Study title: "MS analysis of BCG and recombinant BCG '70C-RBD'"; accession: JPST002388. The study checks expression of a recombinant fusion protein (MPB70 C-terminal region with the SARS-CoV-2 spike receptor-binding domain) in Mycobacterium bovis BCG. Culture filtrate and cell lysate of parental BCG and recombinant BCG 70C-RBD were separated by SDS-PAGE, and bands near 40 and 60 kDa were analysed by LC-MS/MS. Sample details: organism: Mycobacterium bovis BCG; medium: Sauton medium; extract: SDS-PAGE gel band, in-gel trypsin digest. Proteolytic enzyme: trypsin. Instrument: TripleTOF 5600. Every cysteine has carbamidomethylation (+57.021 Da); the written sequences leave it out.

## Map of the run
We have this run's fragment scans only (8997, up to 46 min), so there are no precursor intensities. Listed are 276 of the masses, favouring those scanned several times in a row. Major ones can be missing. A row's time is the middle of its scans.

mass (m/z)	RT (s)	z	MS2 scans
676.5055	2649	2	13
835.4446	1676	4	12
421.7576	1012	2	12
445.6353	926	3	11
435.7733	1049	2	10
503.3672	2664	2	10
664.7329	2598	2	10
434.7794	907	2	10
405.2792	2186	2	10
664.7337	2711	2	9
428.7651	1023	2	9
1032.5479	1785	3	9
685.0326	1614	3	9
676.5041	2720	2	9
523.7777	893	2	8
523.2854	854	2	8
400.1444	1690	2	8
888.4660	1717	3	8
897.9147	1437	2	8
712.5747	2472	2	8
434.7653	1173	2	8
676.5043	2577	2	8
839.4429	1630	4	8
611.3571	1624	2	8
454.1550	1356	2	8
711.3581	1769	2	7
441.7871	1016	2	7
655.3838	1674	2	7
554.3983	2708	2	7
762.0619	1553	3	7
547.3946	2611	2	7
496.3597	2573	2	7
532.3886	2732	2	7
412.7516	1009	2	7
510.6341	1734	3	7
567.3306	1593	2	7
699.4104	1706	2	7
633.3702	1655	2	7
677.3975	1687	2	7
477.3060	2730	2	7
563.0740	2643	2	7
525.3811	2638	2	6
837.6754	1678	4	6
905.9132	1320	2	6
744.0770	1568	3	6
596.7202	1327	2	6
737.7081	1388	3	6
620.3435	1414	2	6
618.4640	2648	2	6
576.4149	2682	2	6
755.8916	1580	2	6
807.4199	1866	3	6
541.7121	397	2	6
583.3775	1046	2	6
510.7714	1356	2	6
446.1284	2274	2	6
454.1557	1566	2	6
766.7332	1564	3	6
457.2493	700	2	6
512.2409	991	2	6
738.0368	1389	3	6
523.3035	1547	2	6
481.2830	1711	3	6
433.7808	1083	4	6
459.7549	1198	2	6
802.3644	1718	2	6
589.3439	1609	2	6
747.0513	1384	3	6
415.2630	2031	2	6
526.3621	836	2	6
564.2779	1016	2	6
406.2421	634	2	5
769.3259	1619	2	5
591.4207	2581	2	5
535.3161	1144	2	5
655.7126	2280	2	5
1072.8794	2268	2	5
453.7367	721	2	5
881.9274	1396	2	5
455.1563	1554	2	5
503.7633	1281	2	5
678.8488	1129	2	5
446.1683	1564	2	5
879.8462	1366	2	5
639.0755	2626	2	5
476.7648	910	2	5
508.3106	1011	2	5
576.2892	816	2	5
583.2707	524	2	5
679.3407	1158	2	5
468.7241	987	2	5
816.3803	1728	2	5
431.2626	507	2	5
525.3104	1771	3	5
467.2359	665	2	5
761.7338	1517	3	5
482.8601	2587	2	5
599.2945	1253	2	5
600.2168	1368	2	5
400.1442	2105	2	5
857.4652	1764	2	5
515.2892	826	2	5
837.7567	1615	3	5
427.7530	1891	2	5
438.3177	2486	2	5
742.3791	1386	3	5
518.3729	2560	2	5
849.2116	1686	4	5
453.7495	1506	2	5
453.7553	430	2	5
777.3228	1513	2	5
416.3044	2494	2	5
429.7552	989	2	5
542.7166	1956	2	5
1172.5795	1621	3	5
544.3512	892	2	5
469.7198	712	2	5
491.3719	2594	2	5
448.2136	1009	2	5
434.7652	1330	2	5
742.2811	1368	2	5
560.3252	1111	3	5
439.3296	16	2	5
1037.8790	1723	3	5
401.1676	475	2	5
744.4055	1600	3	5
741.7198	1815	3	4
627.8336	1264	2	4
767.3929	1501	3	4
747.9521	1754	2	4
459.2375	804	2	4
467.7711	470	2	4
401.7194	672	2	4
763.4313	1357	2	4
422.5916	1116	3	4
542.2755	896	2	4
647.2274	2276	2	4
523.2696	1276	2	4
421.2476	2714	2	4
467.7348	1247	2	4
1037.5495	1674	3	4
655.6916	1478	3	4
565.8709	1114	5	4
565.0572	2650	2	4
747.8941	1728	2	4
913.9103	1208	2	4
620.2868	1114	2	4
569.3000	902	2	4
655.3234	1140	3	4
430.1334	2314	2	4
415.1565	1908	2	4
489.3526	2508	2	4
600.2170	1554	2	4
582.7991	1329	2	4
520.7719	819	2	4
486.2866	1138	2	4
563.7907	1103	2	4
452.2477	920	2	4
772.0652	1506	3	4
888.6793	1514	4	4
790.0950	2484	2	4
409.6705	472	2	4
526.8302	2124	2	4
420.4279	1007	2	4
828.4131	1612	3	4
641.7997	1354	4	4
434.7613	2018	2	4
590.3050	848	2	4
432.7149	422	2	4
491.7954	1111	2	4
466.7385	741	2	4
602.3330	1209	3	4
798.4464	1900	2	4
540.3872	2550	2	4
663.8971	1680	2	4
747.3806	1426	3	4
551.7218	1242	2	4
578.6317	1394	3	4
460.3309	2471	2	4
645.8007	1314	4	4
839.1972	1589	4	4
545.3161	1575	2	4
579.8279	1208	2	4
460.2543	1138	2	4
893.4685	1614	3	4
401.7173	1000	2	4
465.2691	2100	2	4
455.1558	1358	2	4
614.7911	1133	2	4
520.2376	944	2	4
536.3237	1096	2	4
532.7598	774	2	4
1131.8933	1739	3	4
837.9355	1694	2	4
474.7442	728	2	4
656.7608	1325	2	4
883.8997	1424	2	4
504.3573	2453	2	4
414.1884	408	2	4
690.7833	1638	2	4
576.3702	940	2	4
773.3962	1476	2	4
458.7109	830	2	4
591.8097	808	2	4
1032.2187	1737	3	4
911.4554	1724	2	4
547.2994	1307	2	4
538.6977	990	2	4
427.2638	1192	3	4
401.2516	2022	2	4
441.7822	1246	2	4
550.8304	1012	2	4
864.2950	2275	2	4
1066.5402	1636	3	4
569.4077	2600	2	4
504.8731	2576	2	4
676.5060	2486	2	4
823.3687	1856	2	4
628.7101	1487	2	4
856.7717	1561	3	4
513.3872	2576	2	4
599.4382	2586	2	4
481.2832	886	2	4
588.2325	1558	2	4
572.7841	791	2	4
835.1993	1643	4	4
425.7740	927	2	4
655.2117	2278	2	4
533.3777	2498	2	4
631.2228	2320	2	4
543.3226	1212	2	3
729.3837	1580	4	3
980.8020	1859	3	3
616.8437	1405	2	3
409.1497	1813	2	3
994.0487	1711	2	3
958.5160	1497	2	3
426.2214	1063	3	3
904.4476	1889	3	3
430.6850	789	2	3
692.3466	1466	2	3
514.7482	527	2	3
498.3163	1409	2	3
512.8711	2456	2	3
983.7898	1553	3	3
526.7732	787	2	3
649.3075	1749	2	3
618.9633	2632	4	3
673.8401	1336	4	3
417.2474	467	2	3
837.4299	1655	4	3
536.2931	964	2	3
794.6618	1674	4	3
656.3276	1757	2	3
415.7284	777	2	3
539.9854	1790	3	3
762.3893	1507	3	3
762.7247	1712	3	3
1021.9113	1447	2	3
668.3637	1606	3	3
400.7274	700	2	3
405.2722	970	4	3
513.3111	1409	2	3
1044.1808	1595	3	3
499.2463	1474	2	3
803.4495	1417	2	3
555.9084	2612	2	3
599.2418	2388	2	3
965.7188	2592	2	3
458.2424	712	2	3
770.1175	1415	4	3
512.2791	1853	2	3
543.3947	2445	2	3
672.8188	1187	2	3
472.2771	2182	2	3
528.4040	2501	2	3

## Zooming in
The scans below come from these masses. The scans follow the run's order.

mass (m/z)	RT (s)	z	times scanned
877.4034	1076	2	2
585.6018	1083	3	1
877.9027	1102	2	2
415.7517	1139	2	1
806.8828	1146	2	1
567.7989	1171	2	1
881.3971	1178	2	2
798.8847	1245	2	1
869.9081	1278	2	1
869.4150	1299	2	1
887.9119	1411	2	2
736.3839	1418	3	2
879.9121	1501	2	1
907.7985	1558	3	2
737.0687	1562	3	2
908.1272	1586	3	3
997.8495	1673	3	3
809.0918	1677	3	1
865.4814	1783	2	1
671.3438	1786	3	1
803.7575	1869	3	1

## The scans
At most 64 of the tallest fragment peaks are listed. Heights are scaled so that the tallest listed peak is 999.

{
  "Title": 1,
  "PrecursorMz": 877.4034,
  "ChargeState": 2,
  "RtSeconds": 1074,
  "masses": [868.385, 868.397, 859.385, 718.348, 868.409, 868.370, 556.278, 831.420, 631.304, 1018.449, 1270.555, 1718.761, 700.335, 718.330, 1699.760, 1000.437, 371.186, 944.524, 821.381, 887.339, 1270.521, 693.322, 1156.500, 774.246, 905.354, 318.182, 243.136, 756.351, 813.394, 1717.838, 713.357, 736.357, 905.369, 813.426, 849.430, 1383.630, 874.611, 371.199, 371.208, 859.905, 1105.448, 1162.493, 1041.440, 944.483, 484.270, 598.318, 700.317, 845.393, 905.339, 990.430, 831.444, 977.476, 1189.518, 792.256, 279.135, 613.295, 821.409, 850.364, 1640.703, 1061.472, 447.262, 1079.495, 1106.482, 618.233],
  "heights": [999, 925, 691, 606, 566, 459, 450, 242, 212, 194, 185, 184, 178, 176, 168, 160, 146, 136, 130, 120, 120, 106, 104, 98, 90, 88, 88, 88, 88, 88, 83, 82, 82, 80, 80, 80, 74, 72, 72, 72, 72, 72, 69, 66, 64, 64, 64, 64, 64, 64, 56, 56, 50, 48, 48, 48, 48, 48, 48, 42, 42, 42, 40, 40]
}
Assignment: LEQINDGYQDM(ox)LNGK [firm, 99%]
Fragment matches: 243.14 b2+ | 318.18 y3+ | 371.19 b3+ | 484.27 b4+ | 598.32 b5+ | 693.32 y6+ | 713.36 b6+ | 756.35 y13++ | 821.38 y7+ | 868.40 parent-H2O++ | 1061.47 b9+ | 1156.50 y10+ | 1270.52 y11+ | 1383.63 y12+ | 1640.70 y14+

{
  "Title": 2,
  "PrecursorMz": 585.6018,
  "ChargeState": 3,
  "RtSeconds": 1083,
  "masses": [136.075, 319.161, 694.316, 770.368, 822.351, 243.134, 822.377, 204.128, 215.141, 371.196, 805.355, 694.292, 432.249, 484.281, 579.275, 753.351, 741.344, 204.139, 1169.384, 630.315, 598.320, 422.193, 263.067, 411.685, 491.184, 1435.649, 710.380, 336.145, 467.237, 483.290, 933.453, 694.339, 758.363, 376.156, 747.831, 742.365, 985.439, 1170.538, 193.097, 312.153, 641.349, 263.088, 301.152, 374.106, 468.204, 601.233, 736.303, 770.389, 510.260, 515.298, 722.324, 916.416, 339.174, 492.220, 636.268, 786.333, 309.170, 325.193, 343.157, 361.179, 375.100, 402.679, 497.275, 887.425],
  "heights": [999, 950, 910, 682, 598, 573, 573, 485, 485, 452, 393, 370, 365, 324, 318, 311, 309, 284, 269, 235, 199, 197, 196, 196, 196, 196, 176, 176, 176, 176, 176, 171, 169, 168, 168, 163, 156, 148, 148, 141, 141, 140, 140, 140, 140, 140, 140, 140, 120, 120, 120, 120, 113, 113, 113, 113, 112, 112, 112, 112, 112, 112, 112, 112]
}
Relative to scan 1, the neutral mass is about 0.99 Da heavier. Recurring here: that scan's b2+, b3+, b4+ and b5+. Shifted by that mass: scan 1's y6+ to 694.32, y7+ to 822.38.
Assignment: LEQINDGYQDM(ox)LN(deam)GK [firm, 98%]
Fragment matches: 136.08 imm Y | 204.14 y2+ | 215.14 a2+ | 243.13 b2+ | 301.15 y3-H2O+ | 319.16 y3+ | 371.20 b3+ | 376.16 internal DM(ox)L | 402.68 y7-H2O++ | 411.69 y7++ | 432.25 y4+ | 484.28 b4+ | 491.18 internal DM(ox)LN(deam) | 579.28 y5+ | 598.32 b5+ | 630.32 y6-CH4SO+ | 636.27 y11++ | 694.32 y6+ | 747.83 y13-H2O++ | 753.35 b7-NH3+ | 770.37 b7+ | 805.36 y7-NH3+ | 822.38 y7+ | 916.42 b8-NH3+ | 933.45 b8+ | 985.44 y8+

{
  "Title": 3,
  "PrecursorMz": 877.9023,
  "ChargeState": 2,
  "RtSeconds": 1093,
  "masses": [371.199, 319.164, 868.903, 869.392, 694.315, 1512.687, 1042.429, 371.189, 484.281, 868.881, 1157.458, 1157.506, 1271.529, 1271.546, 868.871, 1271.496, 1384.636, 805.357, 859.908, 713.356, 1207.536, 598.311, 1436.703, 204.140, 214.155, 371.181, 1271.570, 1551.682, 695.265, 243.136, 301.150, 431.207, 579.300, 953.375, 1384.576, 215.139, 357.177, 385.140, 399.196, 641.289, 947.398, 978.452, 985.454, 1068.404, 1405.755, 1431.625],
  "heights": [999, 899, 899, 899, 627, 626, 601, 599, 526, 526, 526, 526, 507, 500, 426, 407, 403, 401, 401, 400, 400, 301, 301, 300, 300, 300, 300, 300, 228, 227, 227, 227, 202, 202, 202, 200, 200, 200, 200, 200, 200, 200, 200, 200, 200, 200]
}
Same neutral mass as scan 2, in a different charge state and at about the same time. Recurring here: scan 2's b2+, b3+, b4+, b5+, y2+, y3+, y6+ and y8+.
Assignment: LEQINDGYQDM(ox)LN(deam)GK [firm, 98%]
Fragment matches: 204.14 y2+ | 215.14 a2+ | 243.14 b2+ | 319.16 y3+ | 371.19 b3+ | 484.28 b4+ | 598.31 b5+ | 694.32 y6+ | 713.36 b6+ | 805.36 y7-NH3+ | 868.90 parent-H2O++ | 869.39 parent-NH3++ | 985.45 y8+ | 1157.51 y10+ | 1207.54 y11-CH4SO+ | 1271.53 y11+ | 1384.64 y12+ | 1512.69 y13+ | 1551.68 b13+

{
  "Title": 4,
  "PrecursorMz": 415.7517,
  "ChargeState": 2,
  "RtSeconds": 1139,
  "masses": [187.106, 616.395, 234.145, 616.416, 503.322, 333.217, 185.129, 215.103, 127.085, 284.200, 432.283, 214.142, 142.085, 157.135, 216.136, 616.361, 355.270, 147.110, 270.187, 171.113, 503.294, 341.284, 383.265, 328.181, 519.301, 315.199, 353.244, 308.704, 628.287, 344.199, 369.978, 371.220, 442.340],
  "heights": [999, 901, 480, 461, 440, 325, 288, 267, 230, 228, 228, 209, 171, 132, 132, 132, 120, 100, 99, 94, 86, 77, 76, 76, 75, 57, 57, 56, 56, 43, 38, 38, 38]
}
Assignment: DVLAVVSK [firm, 99%]
Fragment matches: 147.11 y1+ | 157.14 internal LA-CO | 171.11 internal AV | 185.13 internal LA | 187.11 a2+ | 215.10 b2+ | 216.14 y2-H2O+ | 234.15 y2+ | 308.70 y6++ | 315.20 y3-H2O+ | 328.18 b3+ | 333.22 y3+ | 383.27 internal VLAV | 432.28 y4+ | 503.32 y5+ | 616.40 y6+

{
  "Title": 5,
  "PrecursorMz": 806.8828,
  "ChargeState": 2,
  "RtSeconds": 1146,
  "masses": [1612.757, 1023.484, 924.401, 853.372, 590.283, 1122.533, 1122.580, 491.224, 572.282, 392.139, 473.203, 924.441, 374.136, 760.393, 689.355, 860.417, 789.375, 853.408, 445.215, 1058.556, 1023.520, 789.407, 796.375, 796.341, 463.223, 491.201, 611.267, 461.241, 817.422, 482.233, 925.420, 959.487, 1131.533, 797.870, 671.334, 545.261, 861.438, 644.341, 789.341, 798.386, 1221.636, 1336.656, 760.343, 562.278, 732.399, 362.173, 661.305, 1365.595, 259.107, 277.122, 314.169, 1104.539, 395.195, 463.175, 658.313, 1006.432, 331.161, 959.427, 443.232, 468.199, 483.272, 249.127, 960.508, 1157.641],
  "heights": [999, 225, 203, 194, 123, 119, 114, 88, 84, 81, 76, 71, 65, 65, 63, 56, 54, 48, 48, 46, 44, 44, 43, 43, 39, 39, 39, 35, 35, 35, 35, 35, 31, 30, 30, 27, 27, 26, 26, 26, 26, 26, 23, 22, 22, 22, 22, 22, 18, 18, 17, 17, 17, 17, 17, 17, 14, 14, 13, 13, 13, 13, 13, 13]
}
Assignment: EFDVVVAGGQESM(ox)TK [firm, 99%]
Fragment matches: 249.13 a2+ | 259.11 b2-H2O+ | 277.12 b2+ | 314.17 internal DVV | 362.17 internal FDV | 374.14 b3-H2O+ | 392.14 b3+ | 395.20 y3+ | 461.24 internal FDVV | 473.20 b4-H2O+ | 482.23 y4+ | 572.28 b5-H2O+ | 590.28 b5+ | 611.27 y5+ | 671.33 b6-H2O+ | 689.36 b6+ | 760.39 b7+ | 789.38 y8-CH4SO+ | 796.34 y7+ | 797.87 parent-H2O++ | 817.42 b8+ | 853.37 y8+ | 860.42 y9-CH4SO+ | 924.40 y9+ | 1006.43 y10-NH3+ | 1023.48 y10+ | 1058.56 y11-CH4SO+ | 1104.54 y11-H2O+ | 1122.53 y11+ | 1131.53 b11+ | 1221.64 y12+ | 1336.66 y13+ | 1365.60 b13+ | 1612.76 parent+

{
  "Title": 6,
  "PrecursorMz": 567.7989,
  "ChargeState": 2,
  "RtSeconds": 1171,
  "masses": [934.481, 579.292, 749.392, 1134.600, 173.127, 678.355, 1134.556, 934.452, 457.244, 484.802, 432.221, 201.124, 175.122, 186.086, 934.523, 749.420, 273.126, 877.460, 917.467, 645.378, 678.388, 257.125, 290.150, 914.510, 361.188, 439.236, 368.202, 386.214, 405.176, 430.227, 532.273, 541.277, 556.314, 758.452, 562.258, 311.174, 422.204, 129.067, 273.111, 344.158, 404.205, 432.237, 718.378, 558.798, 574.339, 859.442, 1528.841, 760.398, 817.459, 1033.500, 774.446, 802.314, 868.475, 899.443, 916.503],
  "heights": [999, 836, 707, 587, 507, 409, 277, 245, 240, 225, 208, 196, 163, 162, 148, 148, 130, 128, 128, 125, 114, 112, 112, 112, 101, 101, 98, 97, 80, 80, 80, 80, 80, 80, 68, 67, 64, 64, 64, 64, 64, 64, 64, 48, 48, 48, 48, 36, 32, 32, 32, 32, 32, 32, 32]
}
Assignment: SIGQAVFAADR [firm, 99%]
Fragment matches: 173.13 a2+ | 175.12 y1+ | 201.12 b2+ | 257.13 internal GQA | 273.13 y2-NH3+ | 290.15 y2+ | 344.16 y3-NH3+ | 361.19 y3+ | 368.20 b4-H2O+ | 430.23 y8-H2O++ | 432.22 y4+ | 439.24 y8++ | 457.24 b5+ | 556.31 b6+ | 558.80 parent-H2O++ | 562.26 y5-NH3+ | 579.29 y5+ | 678.36 y6+ | 749.39 y7+ | 859.44 y8-H2O+ | 877.46 y8+ | 917.47 y9-NH3+ | 934.48 y9+ | 1134.60 parent+

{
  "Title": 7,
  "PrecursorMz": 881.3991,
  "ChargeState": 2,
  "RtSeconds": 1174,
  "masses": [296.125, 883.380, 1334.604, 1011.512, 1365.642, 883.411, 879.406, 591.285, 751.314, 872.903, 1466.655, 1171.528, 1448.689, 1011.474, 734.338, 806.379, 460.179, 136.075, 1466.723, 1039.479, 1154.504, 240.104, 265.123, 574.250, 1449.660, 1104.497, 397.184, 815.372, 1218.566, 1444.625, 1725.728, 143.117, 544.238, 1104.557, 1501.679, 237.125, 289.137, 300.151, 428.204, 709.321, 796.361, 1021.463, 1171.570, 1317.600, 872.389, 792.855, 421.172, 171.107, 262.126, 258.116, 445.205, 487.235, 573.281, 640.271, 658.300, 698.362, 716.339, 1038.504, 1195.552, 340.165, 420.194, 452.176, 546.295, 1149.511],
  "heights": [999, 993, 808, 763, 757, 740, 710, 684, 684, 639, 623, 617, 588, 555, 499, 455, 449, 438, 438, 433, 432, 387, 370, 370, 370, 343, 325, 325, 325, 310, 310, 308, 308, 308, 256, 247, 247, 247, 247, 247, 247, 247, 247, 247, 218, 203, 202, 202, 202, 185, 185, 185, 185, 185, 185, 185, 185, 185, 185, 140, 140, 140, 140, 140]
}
Assignment: GIEQYCKPGANFTYN [firm, 99%]
Fragment matches: 136.08 imm Y | 143.12 a2+ | 296.13 y2+ | 300.15 b3+ | 340.17 internal PGAN | 421.17 internal EQY | 544.24 y4+ | 574.25 b5-NH3+ | 591.29 b5+ | 640.27 y5-H2O+ | 751.31 b6+ | 796.36 y13++ | 806.38 b14-H2O++ | 815.37 b14++ | 872.39 parent-H2O++ | 872.90 parent-NH3++ | 879.41 b7+ | 883.38 y8+ | 1011.47 y9+ | 1104.50 b10+ | 1154.50 y10-NH3+ | 1171.53 y10+ | 1218.57 b11+ | 1334.60 y11+ | 1365.64 b12+ | 1444.63 y12-H2O+ | 1448.69 b13-H2O+ | 1449.66 b13-NH3+ | 1466.66 b13+

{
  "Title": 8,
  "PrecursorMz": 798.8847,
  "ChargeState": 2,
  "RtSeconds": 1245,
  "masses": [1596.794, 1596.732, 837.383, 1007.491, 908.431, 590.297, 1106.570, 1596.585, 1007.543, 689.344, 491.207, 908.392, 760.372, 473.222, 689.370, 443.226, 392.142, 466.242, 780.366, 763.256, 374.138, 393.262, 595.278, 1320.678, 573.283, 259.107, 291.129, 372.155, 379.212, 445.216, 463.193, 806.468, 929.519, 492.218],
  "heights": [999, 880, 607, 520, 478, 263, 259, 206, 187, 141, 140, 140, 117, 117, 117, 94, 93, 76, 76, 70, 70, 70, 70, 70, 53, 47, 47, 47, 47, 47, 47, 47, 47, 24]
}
Against scan 5, the neutral mass is about 16.00 Da lighter. Recurring here: scan 5's b3+, b5+ and b6+. Shifted by that mass: that scan's y4+ to 466.24, y5+ to 595.28, y8+ to 837.38, y10+ to 1007.49, y13+ to 1320.68.
Assignment: EFDVVVAGGQESMTK [firm, 99%]
Fragment matches: 259.11 b2-H2O+ | 372.16 internal GGQE | 374.14 b3-H2O+ | 392.14 b3+ | 466.24 y4+ | 491.21 b4+ | 590.30 b5+ | 595.28 y5+ | 689.34 b6+ | 760.37 b7+ | 780.37 y7+ | 837.38 y8+ | 908.43 y9+ | 1007.49 y10+ | 1106.57 y11+ | 1320.68 y13+

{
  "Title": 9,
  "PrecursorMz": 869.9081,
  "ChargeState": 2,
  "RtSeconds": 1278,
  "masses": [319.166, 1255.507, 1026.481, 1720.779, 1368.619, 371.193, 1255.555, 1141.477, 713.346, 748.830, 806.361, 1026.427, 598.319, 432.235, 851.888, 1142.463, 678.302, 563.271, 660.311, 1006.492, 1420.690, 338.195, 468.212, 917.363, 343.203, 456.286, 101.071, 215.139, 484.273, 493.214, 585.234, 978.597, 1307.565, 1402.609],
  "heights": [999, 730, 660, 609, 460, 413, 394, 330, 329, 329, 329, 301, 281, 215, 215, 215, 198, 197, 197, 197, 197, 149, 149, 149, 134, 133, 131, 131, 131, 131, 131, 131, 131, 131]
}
Relative to scan 2, this peptide measures about 15.98 Da lighter. The peaks in common include scan 2's b3+, b4+, b5+ and y3+.
Assignment: LEQINDGYQDMLN(deam)GK [good, 90%]
Fragment matches: 101.07 imm Q | 215.14 a2+ | 319.17 y3+ | 343.20 a3+ | 371.19 b3+ | 484.27 b4+ | 598.32 b5+ | 660.31 y6-H2O+ | 678.30 y6+ | 713.35 b6+ | 748.83 y13++ | 806.36 y7+ | 1141.48 y10+ | 1255.51 y11+ | 1307.57 b11+ | 1368.62 y12+ | 1402.61 b12-H2O+

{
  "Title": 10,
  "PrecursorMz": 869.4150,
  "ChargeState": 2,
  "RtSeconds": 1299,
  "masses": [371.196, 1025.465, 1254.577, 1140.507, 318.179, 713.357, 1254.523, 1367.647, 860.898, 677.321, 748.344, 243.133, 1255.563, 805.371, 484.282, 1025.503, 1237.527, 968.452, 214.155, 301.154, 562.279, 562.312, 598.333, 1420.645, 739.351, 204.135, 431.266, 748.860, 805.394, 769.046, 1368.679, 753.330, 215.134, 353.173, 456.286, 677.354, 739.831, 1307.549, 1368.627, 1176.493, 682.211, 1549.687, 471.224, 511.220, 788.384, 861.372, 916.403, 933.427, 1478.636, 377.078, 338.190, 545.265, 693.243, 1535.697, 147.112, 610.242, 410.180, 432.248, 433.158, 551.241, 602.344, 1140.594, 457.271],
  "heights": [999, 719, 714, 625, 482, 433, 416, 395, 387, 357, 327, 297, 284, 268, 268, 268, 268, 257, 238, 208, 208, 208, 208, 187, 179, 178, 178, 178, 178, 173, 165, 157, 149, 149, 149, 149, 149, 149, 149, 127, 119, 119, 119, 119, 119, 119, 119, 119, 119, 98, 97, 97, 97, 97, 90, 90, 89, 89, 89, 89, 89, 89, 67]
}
Compared with scan 9, the neutral mass is about 0.99 Da lighter. Shared peaks include scan 9's b3+, b4+, b6+ and b11+. Shifted by that mass: scan 9's y3+ to 318.18, y6+ to 677.32, y7+ to 805.39, y10+ to 1140.51, y11+ to 1254.52.
Assignment: LEQINDGYQDMLNGK [firm, 99%]
Fragment matches: 147.11 y1+ | 204.14 y2+ | 243.13 b2+ | 301.15 y3-NH3+ | 318.18 y3+ | 371.20 b3+ | 431.27 y4+ | 456.29 a4+ | 471.22 internal QIND | 484.28 b4+ | 545.27 y5-NH3+ | 562.31 y5+ | 677.32 y6+ | 713.36 b6+ | 739.35 y13-H2O++ | 739.83 y13-NH3++ | 748.34 y13++ | 753.33 b7-NH3+ | 805.39 y7+ | 860.90 parent-NH3++ | 916.40 b8-NH3+ | 933.43 b8+ | 968.45 y8+ | 1025.47 y9+ | 1140.51 y10+ | 1176.49 b10+ | 1237.53 y11-NH3+ | 1254.52 y11+ | 1307.55 b11+ | 1367.65 y12+ | 1420.65 b12+ | 1478.64 y13-NH3+

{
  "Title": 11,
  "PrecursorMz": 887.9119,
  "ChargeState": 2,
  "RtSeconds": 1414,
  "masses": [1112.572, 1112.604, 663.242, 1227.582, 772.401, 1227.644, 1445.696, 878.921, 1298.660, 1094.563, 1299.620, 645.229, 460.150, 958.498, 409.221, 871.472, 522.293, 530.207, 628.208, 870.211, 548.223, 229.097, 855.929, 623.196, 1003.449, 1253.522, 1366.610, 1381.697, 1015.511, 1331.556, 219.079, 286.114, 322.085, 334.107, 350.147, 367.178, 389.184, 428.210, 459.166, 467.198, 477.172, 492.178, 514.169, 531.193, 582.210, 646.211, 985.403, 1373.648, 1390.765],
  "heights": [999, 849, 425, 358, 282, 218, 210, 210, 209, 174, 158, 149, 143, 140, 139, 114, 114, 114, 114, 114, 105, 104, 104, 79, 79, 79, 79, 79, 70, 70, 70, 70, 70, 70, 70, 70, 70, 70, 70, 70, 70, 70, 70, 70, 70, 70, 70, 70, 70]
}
Assignment: NGGTM(ox)ADPGSVSYLFSR [firm, 99%]
Fragment matches: 219.08 internal M(ox)A | 229.10 b3+ | 334.11 internal M(ox)AD | 409.22 y3+ | 459.17 b5-H2O+ | 460.15 b5-NH3+ | 477.17 b5+ | 522.29 y4+ | 530.21 b6-H2O+ | 531.19 b6-NH3+ | 548.22 b6+ | 645.23 b7-H2O+ | 646.21 b7-NH3+ | 663.24 b7+ | 772.40 y6+ | 871.47 y7+ | 958.50 y8+ | 985.40 b11-H2O+ | 1015.51 y9+ | 1094.56 y10-H2O+ | 1112.57 y10+ | 1227.58 y11+ | 1253.52 b13+ | 1298.66 y12+ | 1366.61 b14+ | 1445.70 y13+

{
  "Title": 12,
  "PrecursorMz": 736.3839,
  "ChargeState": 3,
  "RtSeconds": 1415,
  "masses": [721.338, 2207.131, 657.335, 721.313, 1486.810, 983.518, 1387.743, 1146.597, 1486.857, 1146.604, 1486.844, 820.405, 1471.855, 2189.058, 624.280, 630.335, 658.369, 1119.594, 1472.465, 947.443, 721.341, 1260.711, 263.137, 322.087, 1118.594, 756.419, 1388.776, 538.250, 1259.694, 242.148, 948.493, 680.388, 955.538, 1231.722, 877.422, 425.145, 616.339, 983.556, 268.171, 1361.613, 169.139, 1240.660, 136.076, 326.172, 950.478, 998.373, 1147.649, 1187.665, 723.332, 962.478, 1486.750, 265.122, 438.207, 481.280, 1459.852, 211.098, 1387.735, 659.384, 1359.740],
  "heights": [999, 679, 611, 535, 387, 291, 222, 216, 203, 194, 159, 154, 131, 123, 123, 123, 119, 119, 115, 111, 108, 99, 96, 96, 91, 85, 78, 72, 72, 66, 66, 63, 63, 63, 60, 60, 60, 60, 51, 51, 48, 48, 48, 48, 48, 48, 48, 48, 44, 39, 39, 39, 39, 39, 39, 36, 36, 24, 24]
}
Assignment: FSRPGLPVEYLQVPSASM(ox)GR [good, 90%]
Fragment matches: 136.08 imm Y | 326.17 internal PVE | 624.28 y6+ | 630.34 b11++ | 657.34 y7-CH4SO+ | 658.37 b6+ | 721.34 y7+ | 820.41 y8+ | 955.54 a9+ | 983.52 b9+ | 1146.60 b10+ | 1259.69 b11+ | 1359.74 a12+ | 1387.74 b12+ | 1486.81 b13+ | 2207.13 parent+

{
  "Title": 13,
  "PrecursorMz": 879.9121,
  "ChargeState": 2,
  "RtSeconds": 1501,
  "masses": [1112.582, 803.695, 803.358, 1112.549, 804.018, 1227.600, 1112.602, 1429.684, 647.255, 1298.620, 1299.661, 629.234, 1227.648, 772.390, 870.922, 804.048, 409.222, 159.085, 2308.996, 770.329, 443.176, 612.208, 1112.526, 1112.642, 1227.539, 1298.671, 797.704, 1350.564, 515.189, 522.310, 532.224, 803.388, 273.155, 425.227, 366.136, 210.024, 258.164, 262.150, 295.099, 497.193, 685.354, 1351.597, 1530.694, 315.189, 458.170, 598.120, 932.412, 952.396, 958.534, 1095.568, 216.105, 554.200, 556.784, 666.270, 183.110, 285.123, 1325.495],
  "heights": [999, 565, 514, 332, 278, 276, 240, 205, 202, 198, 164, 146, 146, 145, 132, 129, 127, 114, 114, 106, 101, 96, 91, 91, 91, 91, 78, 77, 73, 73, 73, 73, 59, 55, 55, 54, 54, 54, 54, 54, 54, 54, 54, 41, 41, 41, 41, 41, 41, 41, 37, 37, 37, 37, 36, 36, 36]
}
Compared with scan 11, the neutral mass is about 16.00 Da lighter. The peaks in common include that scan's y3+, y6+, y10+ and y11+. Moved by the same mass: scan 11's b6+ to 532.22, b7+ to 647.26, y13+ to 1429.68.
Assignment: NGGTMADPGSVSYLFSR [firm, 99%]
Fragment matches: 262.15 y2+ | 409.22 y3+ | 443.18 b5-H2O+ | 515.19 b6-NH3+ | 522.31 y4+ | 532.22 b6+ | 556.78 y10++ | 629.23 b7-H2O+ | 647.26 b7+ | 685.35 y5+ | 772.39 y6+ | 1095.57 y10-NH3+ | 1112.58 y10+ | 1227.60 y11+ | 1298.62 y12+ | 1429.68 y13+

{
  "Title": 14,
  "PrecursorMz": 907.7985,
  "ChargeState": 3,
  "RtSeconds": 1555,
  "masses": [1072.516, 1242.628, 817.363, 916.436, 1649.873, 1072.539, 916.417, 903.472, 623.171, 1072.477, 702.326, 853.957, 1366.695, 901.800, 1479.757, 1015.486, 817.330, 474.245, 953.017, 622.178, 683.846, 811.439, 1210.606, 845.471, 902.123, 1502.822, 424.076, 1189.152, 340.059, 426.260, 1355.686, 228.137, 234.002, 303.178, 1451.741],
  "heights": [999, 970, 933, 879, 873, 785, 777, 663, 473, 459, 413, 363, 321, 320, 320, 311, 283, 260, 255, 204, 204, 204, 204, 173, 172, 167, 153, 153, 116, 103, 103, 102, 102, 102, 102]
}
Assignment: SGGGSPTVHIGPTAFLGLGVVDNNGNGAR [good, 90%]
Fragment matches: 228.14 internal GLG | 303.18 y3+ | 474.25 y5+ | 683.85 b15++ | 702.33 y7+ | 817.36 y8+ | 853.96 b19++ | 901.80 parent-H2O+++ | 902.12 parent-NH3+++ | 903.47 b20++ | 916.42 y9+ | 953.02 b21++ | 1015.49 y10+ | 1072.52 y11+ | 1242.63 y13+ | 1355.69 y14+ | 1366.70 b15+ | 1479.76 b16+ | 1649.87 b18+

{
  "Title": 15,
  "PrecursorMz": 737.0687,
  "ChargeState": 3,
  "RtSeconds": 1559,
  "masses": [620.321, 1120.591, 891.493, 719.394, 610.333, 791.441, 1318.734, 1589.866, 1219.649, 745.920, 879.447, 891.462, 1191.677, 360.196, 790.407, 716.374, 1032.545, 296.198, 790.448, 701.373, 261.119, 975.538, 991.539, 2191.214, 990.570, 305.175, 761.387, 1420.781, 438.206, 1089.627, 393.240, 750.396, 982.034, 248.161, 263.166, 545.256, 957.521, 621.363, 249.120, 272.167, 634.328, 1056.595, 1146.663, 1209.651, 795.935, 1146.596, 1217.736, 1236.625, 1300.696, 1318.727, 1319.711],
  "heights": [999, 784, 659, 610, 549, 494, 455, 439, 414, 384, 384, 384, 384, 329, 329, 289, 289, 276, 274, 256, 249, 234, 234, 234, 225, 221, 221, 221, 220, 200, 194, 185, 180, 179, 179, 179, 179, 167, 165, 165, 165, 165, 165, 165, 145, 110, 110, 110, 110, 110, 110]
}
Assignment: YPVVPGHEIAGVVTAVGSEVTK [good, 90%]
Fragment matches: 248.16 y2+ | 261.12 b2+ | 296.20 internal PVV | 360.20 b3+ | 610.33 b12++ | 620.32 y6+ | 701.37 y7-H2O+ | 719.39 y7+ | 745.92 b15++ | 750.40 b7+ | 790.41 y16-NH3++ | 790.45 y8+ | 879.45 b8+ | 891.49 y9+ | 990.57 y10+ | 1089.63 y11+ | 1120.59 b11+ | 1146.66 y12+ | 1219.65 b12+ | 1300.70 b13-H2O+ | 1318.73 b13+ | 1589.87 b16+

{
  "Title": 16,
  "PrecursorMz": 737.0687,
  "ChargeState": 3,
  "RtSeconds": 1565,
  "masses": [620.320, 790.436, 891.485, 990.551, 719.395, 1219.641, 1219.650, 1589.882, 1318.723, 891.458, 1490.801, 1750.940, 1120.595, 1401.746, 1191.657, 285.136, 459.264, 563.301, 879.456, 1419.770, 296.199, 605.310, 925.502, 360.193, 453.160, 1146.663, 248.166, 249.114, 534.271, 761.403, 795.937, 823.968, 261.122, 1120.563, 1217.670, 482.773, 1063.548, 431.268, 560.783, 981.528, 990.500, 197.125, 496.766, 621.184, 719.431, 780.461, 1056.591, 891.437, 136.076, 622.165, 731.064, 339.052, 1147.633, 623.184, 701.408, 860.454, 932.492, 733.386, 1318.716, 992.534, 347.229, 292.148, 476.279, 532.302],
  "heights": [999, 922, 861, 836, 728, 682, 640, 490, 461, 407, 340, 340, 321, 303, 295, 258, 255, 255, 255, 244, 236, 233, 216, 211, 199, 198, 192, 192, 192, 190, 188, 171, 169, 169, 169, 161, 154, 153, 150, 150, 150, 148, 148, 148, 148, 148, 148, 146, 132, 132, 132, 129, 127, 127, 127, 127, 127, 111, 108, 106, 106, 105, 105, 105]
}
Same precursor as scan 15 and at about the same time. Shared peaks include that scan's b12+, b13+, b16+, y6+, y7+, y8+, y9+ and y10+.
Assignment: YPVVPGHEIAGVVTAVGSEVTK [firm, 99%]
Fragment matches: 136.08 imm Y | 261.12 b2+ | 296.20 internal PVV | 347.23 y3+ | 360.19 b3+ | 431.27 a4+ | 459.26 b4+ | 476.28 y4+ | 496.77 b9++ | 534.27 internal PGHEI | 560.78 b11++ | 563.30 y5+ | 605.31 internal PGHEIA | 620.32 y6+ | 719.40 y7+ | 731.06 parent-H2O+++ | 790.44 y8+ | 891.49 y9+ | 925.50 y19++ | 981.53 b20++ | 990.55 y10+ | 992.53 b9+ | 1063.55 b10+ | 1120.56 b11+ | 1191.66 a12+ | 1217.67 y13+ | 1219.65 b12+ | 1318.72 b13+ | 1401.75 b14-H2O+ | 1419.77 b14+ | 1490.80 b15+ | 1589.88 b16+ | 1750.94 y18+

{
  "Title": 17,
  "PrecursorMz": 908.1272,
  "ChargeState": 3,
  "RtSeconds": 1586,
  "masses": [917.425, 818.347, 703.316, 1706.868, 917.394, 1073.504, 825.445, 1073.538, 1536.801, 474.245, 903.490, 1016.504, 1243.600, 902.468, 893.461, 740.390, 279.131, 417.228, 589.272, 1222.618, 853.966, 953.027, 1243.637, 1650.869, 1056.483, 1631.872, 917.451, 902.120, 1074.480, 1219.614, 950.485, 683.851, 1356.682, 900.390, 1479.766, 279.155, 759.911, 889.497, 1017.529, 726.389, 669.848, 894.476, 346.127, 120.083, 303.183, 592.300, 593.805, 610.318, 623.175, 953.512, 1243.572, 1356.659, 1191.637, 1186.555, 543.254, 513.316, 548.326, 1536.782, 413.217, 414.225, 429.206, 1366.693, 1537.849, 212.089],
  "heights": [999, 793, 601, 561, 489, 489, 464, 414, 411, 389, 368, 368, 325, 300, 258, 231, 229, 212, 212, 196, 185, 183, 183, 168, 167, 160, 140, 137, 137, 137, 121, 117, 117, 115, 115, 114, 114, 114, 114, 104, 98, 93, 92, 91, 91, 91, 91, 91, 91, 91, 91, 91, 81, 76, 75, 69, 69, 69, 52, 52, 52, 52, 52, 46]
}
Compared with scan 14, the neutral mass is about 0.99 Da heavier. Shared peaks include scan 14's b15+, b15++, b16+, b19++, b20++, b21++, y3+ and y5+. Shifted by that mass: scan 14's y7+ to 703.32, y8+ to 818.35, y9+ to 917.39, y11+ to 1073.50, y13+ to 1243.60.
Assignment: SGGGSPTVHIGPTAFLGLGVVDNN(deam)GNGAR [firm, 98%]
Fragment matches: 120.08 imm F | 303.18 y3+ | 417.23 y4+ | 474.25 y5+ | 548.33 internal PTVHI | 589.27 y6+ | 593.81 y12++ | 610.32 b14++ | 669.85 y14-H2O++ | 683.85 b15++ | 703.32 y7+ | 740.39 b16++ | 818.35 y8+ | 825.45 b18++ | 853.97 b19++ | 893.46 b10+ | 894.48 b20-H2O++ | 900.39 y9-NH3+ | 902.12 parent-H2O+++ | 902.47 parent-NH3+++ | 903.49 b20++ | 917.39 y9+ | 950.49 b11+ | 953.03 b21++ | 1016.50 y10+ | 1056.48 y11-NH3+ | 1073.50 y11+ | 1219.61 b14+ | 1243.60 y13+ | 1356.68 y14+ | 1366.69 b15+ | 1479.77 b16+ | 1536.78 b17+ | 1631.87 b18-H2O+ | 1706.87 b19+

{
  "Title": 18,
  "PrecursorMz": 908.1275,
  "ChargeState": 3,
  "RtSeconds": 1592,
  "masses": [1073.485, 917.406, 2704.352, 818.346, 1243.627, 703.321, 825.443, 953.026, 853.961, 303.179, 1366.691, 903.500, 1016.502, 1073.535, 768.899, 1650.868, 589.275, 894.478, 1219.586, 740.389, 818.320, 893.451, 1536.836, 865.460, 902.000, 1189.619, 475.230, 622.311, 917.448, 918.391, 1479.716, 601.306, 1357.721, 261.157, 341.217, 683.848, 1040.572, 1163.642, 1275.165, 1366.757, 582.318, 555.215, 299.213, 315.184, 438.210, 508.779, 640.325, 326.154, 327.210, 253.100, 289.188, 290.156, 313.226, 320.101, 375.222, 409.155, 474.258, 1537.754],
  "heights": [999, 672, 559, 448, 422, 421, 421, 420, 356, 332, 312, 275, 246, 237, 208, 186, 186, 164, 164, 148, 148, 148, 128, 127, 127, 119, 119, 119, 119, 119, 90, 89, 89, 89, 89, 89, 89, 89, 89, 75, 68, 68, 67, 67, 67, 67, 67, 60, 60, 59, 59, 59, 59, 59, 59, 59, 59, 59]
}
The same precursor as scan 17 and at about the same time. A modification may sit on another residue here, which would move the fragments between the two sites. Recurring here: that scan's y3+, y6+, y7+, y8+, y9+, y10+, y11+ and y13+.
Assignment: SGGGSPTVHIGPTAFLGLGVVDNNGN(deam)GAR [good, 85%]
Fragment matches: 303.18 y3+ | 475.23 y5+ | 589.28 y6+ | 601.31 b14-H2O++ | 622.31 y13++ | 683.85 b15++ | 703.32 y7+ | 740.39 b16++ | 768.90 b17++ | 818.35 y8+ | 825.44 b18++ | 853.96 b19++ | 865.46 a10+ | 893.45 b10+ | 894.48 b20-H2O++ | 903.50 b20++ | 917.41 y9+ | 953.03 b21++ | 1016.50 y10+ | 1073.49 y11+ | 1243.63 y13+ | 1366.69 b15+

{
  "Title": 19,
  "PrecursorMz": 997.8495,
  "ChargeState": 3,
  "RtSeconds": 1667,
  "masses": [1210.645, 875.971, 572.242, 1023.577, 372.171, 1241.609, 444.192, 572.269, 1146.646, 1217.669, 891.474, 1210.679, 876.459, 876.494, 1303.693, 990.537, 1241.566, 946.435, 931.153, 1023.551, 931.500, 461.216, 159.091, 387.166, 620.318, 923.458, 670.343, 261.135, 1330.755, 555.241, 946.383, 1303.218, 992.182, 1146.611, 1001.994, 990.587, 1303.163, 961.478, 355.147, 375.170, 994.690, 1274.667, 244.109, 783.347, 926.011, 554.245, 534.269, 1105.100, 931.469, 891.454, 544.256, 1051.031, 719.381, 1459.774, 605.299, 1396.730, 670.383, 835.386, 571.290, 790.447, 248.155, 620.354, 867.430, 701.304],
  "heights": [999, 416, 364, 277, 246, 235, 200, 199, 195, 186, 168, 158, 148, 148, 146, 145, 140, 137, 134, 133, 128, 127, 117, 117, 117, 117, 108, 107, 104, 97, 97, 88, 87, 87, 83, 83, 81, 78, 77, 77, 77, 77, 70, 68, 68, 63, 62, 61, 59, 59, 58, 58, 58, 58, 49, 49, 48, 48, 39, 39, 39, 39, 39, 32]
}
Against scan 15, this peptide measures about 782.34 Da heavier. Recurring here: that scan's y6+, y7+, y9+ and y12+.
Assignment: AEWGQPNYPVVPGHEIAGVVTAVGSEVTK [firm, 99%]
Fragment matches: 159.09 imm W | 244.11 internal WG | 387.17 b3+ | 444.19 b4+ | 534.27 internal PGHEI | 554.25 b5-H2O+ | 571.29 internal PNYPV | 572.24 b5+ | 605.30 internal PGHEIA | 620.32 y6+ | 719.38 y7+ | 783.35 b7+ | 875.97 y18++ | 891.47 y9+ | 923.46 b17++ | 931.15 y27+++ | 990.54 y10+ | 992.18 parent-NH3+++ | 1023.58 y21++ | 1051.03 b20++ | 1105.10 y22++ | 1146.65 y12+ | 1210.65 y24++ | 1217.67 y13+ | 1241.61 b11+ | 1274.67 y25++ | 1303.16 y26++ | 1330.76 y14+ | 1459.77 y15+

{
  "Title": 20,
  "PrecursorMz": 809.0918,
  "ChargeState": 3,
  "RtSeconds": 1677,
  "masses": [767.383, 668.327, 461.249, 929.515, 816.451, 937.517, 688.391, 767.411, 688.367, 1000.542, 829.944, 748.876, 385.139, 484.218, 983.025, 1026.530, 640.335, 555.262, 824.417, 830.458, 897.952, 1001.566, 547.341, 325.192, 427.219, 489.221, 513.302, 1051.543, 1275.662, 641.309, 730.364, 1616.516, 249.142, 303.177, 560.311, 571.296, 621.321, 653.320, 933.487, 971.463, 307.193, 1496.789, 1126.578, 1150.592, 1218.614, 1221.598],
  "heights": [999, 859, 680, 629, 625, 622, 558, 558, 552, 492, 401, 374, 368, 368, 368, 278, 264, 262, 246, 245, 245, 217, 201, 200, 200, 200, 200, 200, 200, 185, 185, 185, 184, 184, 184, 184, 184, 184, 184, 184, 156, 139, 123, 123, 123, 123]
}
Assignment: PGDDVAIVGLGGVGM(ox)AALQGAVSAGAR [firm, 99%]
Fragment matches: 303.18 y3+ | 385.14 b4+ | 461.25 y5+ | 560.31 y6+ | 640.34 a7+ | 668.33 b7+ | 688.37 y8+ | 767.38 b8+ | 824.42 b9+ | 829.94 y19++ | 929.52 y10+ | 937.52 b10+ | 1000.54 y11+ | 1051.54 b12+ | 1150.59 b13+ | 1218.61 y13+ | 1275.66 y14+

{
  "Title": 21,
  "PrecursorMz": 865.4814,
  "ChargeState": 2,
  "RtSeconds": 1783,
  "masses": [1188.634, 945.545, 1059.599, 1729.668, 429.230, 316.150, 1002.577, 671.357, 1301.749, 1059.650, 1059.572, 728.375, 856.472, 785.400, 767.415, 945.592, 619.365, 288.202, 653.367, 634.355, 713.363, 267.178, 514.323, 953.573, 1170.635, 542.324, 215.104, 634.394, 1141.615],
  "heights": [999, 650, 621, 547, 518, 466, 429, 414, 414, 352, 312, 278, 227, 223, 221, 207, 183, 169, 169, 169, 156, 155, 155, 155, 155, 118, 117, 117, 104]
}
Assignment: TDVLLEGGPTLAGAFLR [firm, 99%]
Fragment matches: 215.10 internal DV | 288.20 y2+ | 316.15 b3+ | 429.23 b4+ | 514.32 a5+ | 542.32 b5+ | 634.36 y6+ | 671.36 b6+ | 728.38 b7+ | 785.40 b8+ | 856.47 parent-H2O++ | 945.55 y9+ | 1002.58 y10+ | 1059.60 y11+ | 1170.64 y12-H2O+ | 1188.63 y12+

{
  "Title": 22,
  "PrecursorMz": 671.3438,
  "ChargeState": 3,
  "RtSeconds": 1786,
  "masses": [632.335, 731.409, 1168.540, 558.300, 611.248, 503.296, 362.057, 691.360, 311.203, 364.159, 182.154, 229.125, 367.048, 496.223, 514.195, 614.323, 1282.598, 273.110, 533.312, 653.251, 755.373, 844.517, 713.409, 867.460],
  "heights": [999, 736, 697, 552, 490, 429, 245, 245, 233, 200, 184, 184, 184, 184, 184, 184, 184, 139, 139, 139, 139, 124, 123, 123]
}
Assignment: LPFAEPPDWDLVESQLR [good, 90%]
Fragment matches: 496.22 internal PPDW | 503.30 y4+ | 514.20 internal PDWD | 558.30 b5+ | 611.25 internal PPDWD | 614.32 y5-H2O+ | 632.34 y5+ | 731.41 y6+ | 1168.54 b10+

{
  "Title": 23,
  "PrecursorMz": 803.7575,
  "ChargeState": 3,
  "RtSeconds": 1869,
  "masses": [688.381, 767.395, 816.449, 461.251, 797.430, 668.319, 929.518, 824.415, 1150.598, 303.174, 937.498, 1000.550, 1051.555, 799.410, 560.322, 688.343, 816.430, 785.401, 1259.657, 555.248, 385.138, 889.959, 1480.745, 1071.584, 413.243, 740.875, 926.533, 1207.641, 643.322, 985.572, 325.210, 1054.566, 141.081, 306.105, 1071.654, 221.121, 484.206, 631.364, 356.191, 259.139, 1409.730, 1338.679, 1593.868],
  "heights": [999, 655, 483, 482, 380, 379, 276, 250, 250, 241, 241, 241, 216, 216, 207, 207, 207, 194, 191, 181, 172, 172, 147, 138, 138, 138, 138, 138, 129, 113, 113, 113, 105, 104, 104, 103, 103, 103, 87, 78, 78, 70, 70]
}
Compared with scan 20, this peptide measures about 16.00 Da lighter. Recurring here: scan 20's b12+, b13+, y3+, y5+, y6+, y8+, y10+ and y11+. Shifted by that mass: that scan's y14+ to 1259.66.
Assignment: PGDDVAIVGLGGVGMAALQGAVSAGAR [firm, 99%]
Fragment matches: 303.17 y3+ | 356.19 internal QGAV | 385.14 b4+ | 461.25 y5+ | 484.21 b5+ | 555.25 b6+ | 560.32 y6+ | 631.36 y7+ | 668.32 b7+ | 688.38 y8+ | 767.40 b8+ | 799.41 y9-NH3+ | 816.43 y9+ | 824.42 b9+ | 929.52 y10+ | 937.50 b10+ | 1000.55 y11+ | 1051.56 b12+ | 1054.57 y12-NH3+ | 1071.58 y12+ | 1150.60 b13+ | 1207.64 b14+ | 1259.66 y14+ | 1338.68 b15+ | 1409.73 b16+ | 1480.75 b17+

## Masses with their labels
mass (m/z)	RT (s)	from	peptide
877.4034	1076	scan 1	LEQINDGYQDM(ox)LNGK
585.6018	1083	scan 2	LEQINDGYQDM(ox)LN(deam)GK
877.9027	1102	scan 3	LEQINDGYQDM(ox)LN(deam)GK
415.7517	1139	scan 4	DVLAVVSK
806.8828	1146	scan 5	EFDVVVAGGQESM(ox)TK
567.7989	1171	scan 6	SIGQAVFAADR
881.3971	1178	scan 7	GIEQYCKPGANFTYN
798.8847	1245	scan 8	EFDVVVAGGQESMTK
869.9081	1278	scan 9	LEQINDGYQDMLN(deam)GK
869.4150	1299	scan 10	LEQINDGYQDMLNGK
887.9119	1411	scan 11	NGGTM(ox)ADPGSVSYLFSR
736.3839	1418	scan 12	FSRPGLPVEYLQVPSASM(ox)GR
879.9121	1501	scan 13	NGGTMADPGSVSYLFSR
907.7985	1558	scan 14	SGGGSPTVHIGPTAFLGLGVVDNNGNGAR
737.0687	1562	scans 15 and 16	YPVVPGHEIAGVVTAVGSEVTK
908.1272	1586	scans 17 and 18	SGGGSPTVHIGPTAFLGLGVVDNN(deam)GNGAR
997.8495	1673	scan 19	AEWGQPNYPVVPGHEIAGVVTAVGSEVTK
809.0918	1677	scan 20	PGDDVAIVGLGGVGM(ox)AALQGAVSAGAR
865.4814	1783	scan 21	TDVLLEGGPTLAGAFLR
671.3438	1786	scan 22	LPFAEPPDWDLVESQLR
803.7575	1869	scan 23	PGDDVAIVGLGGVGMAALQGAVSAGAR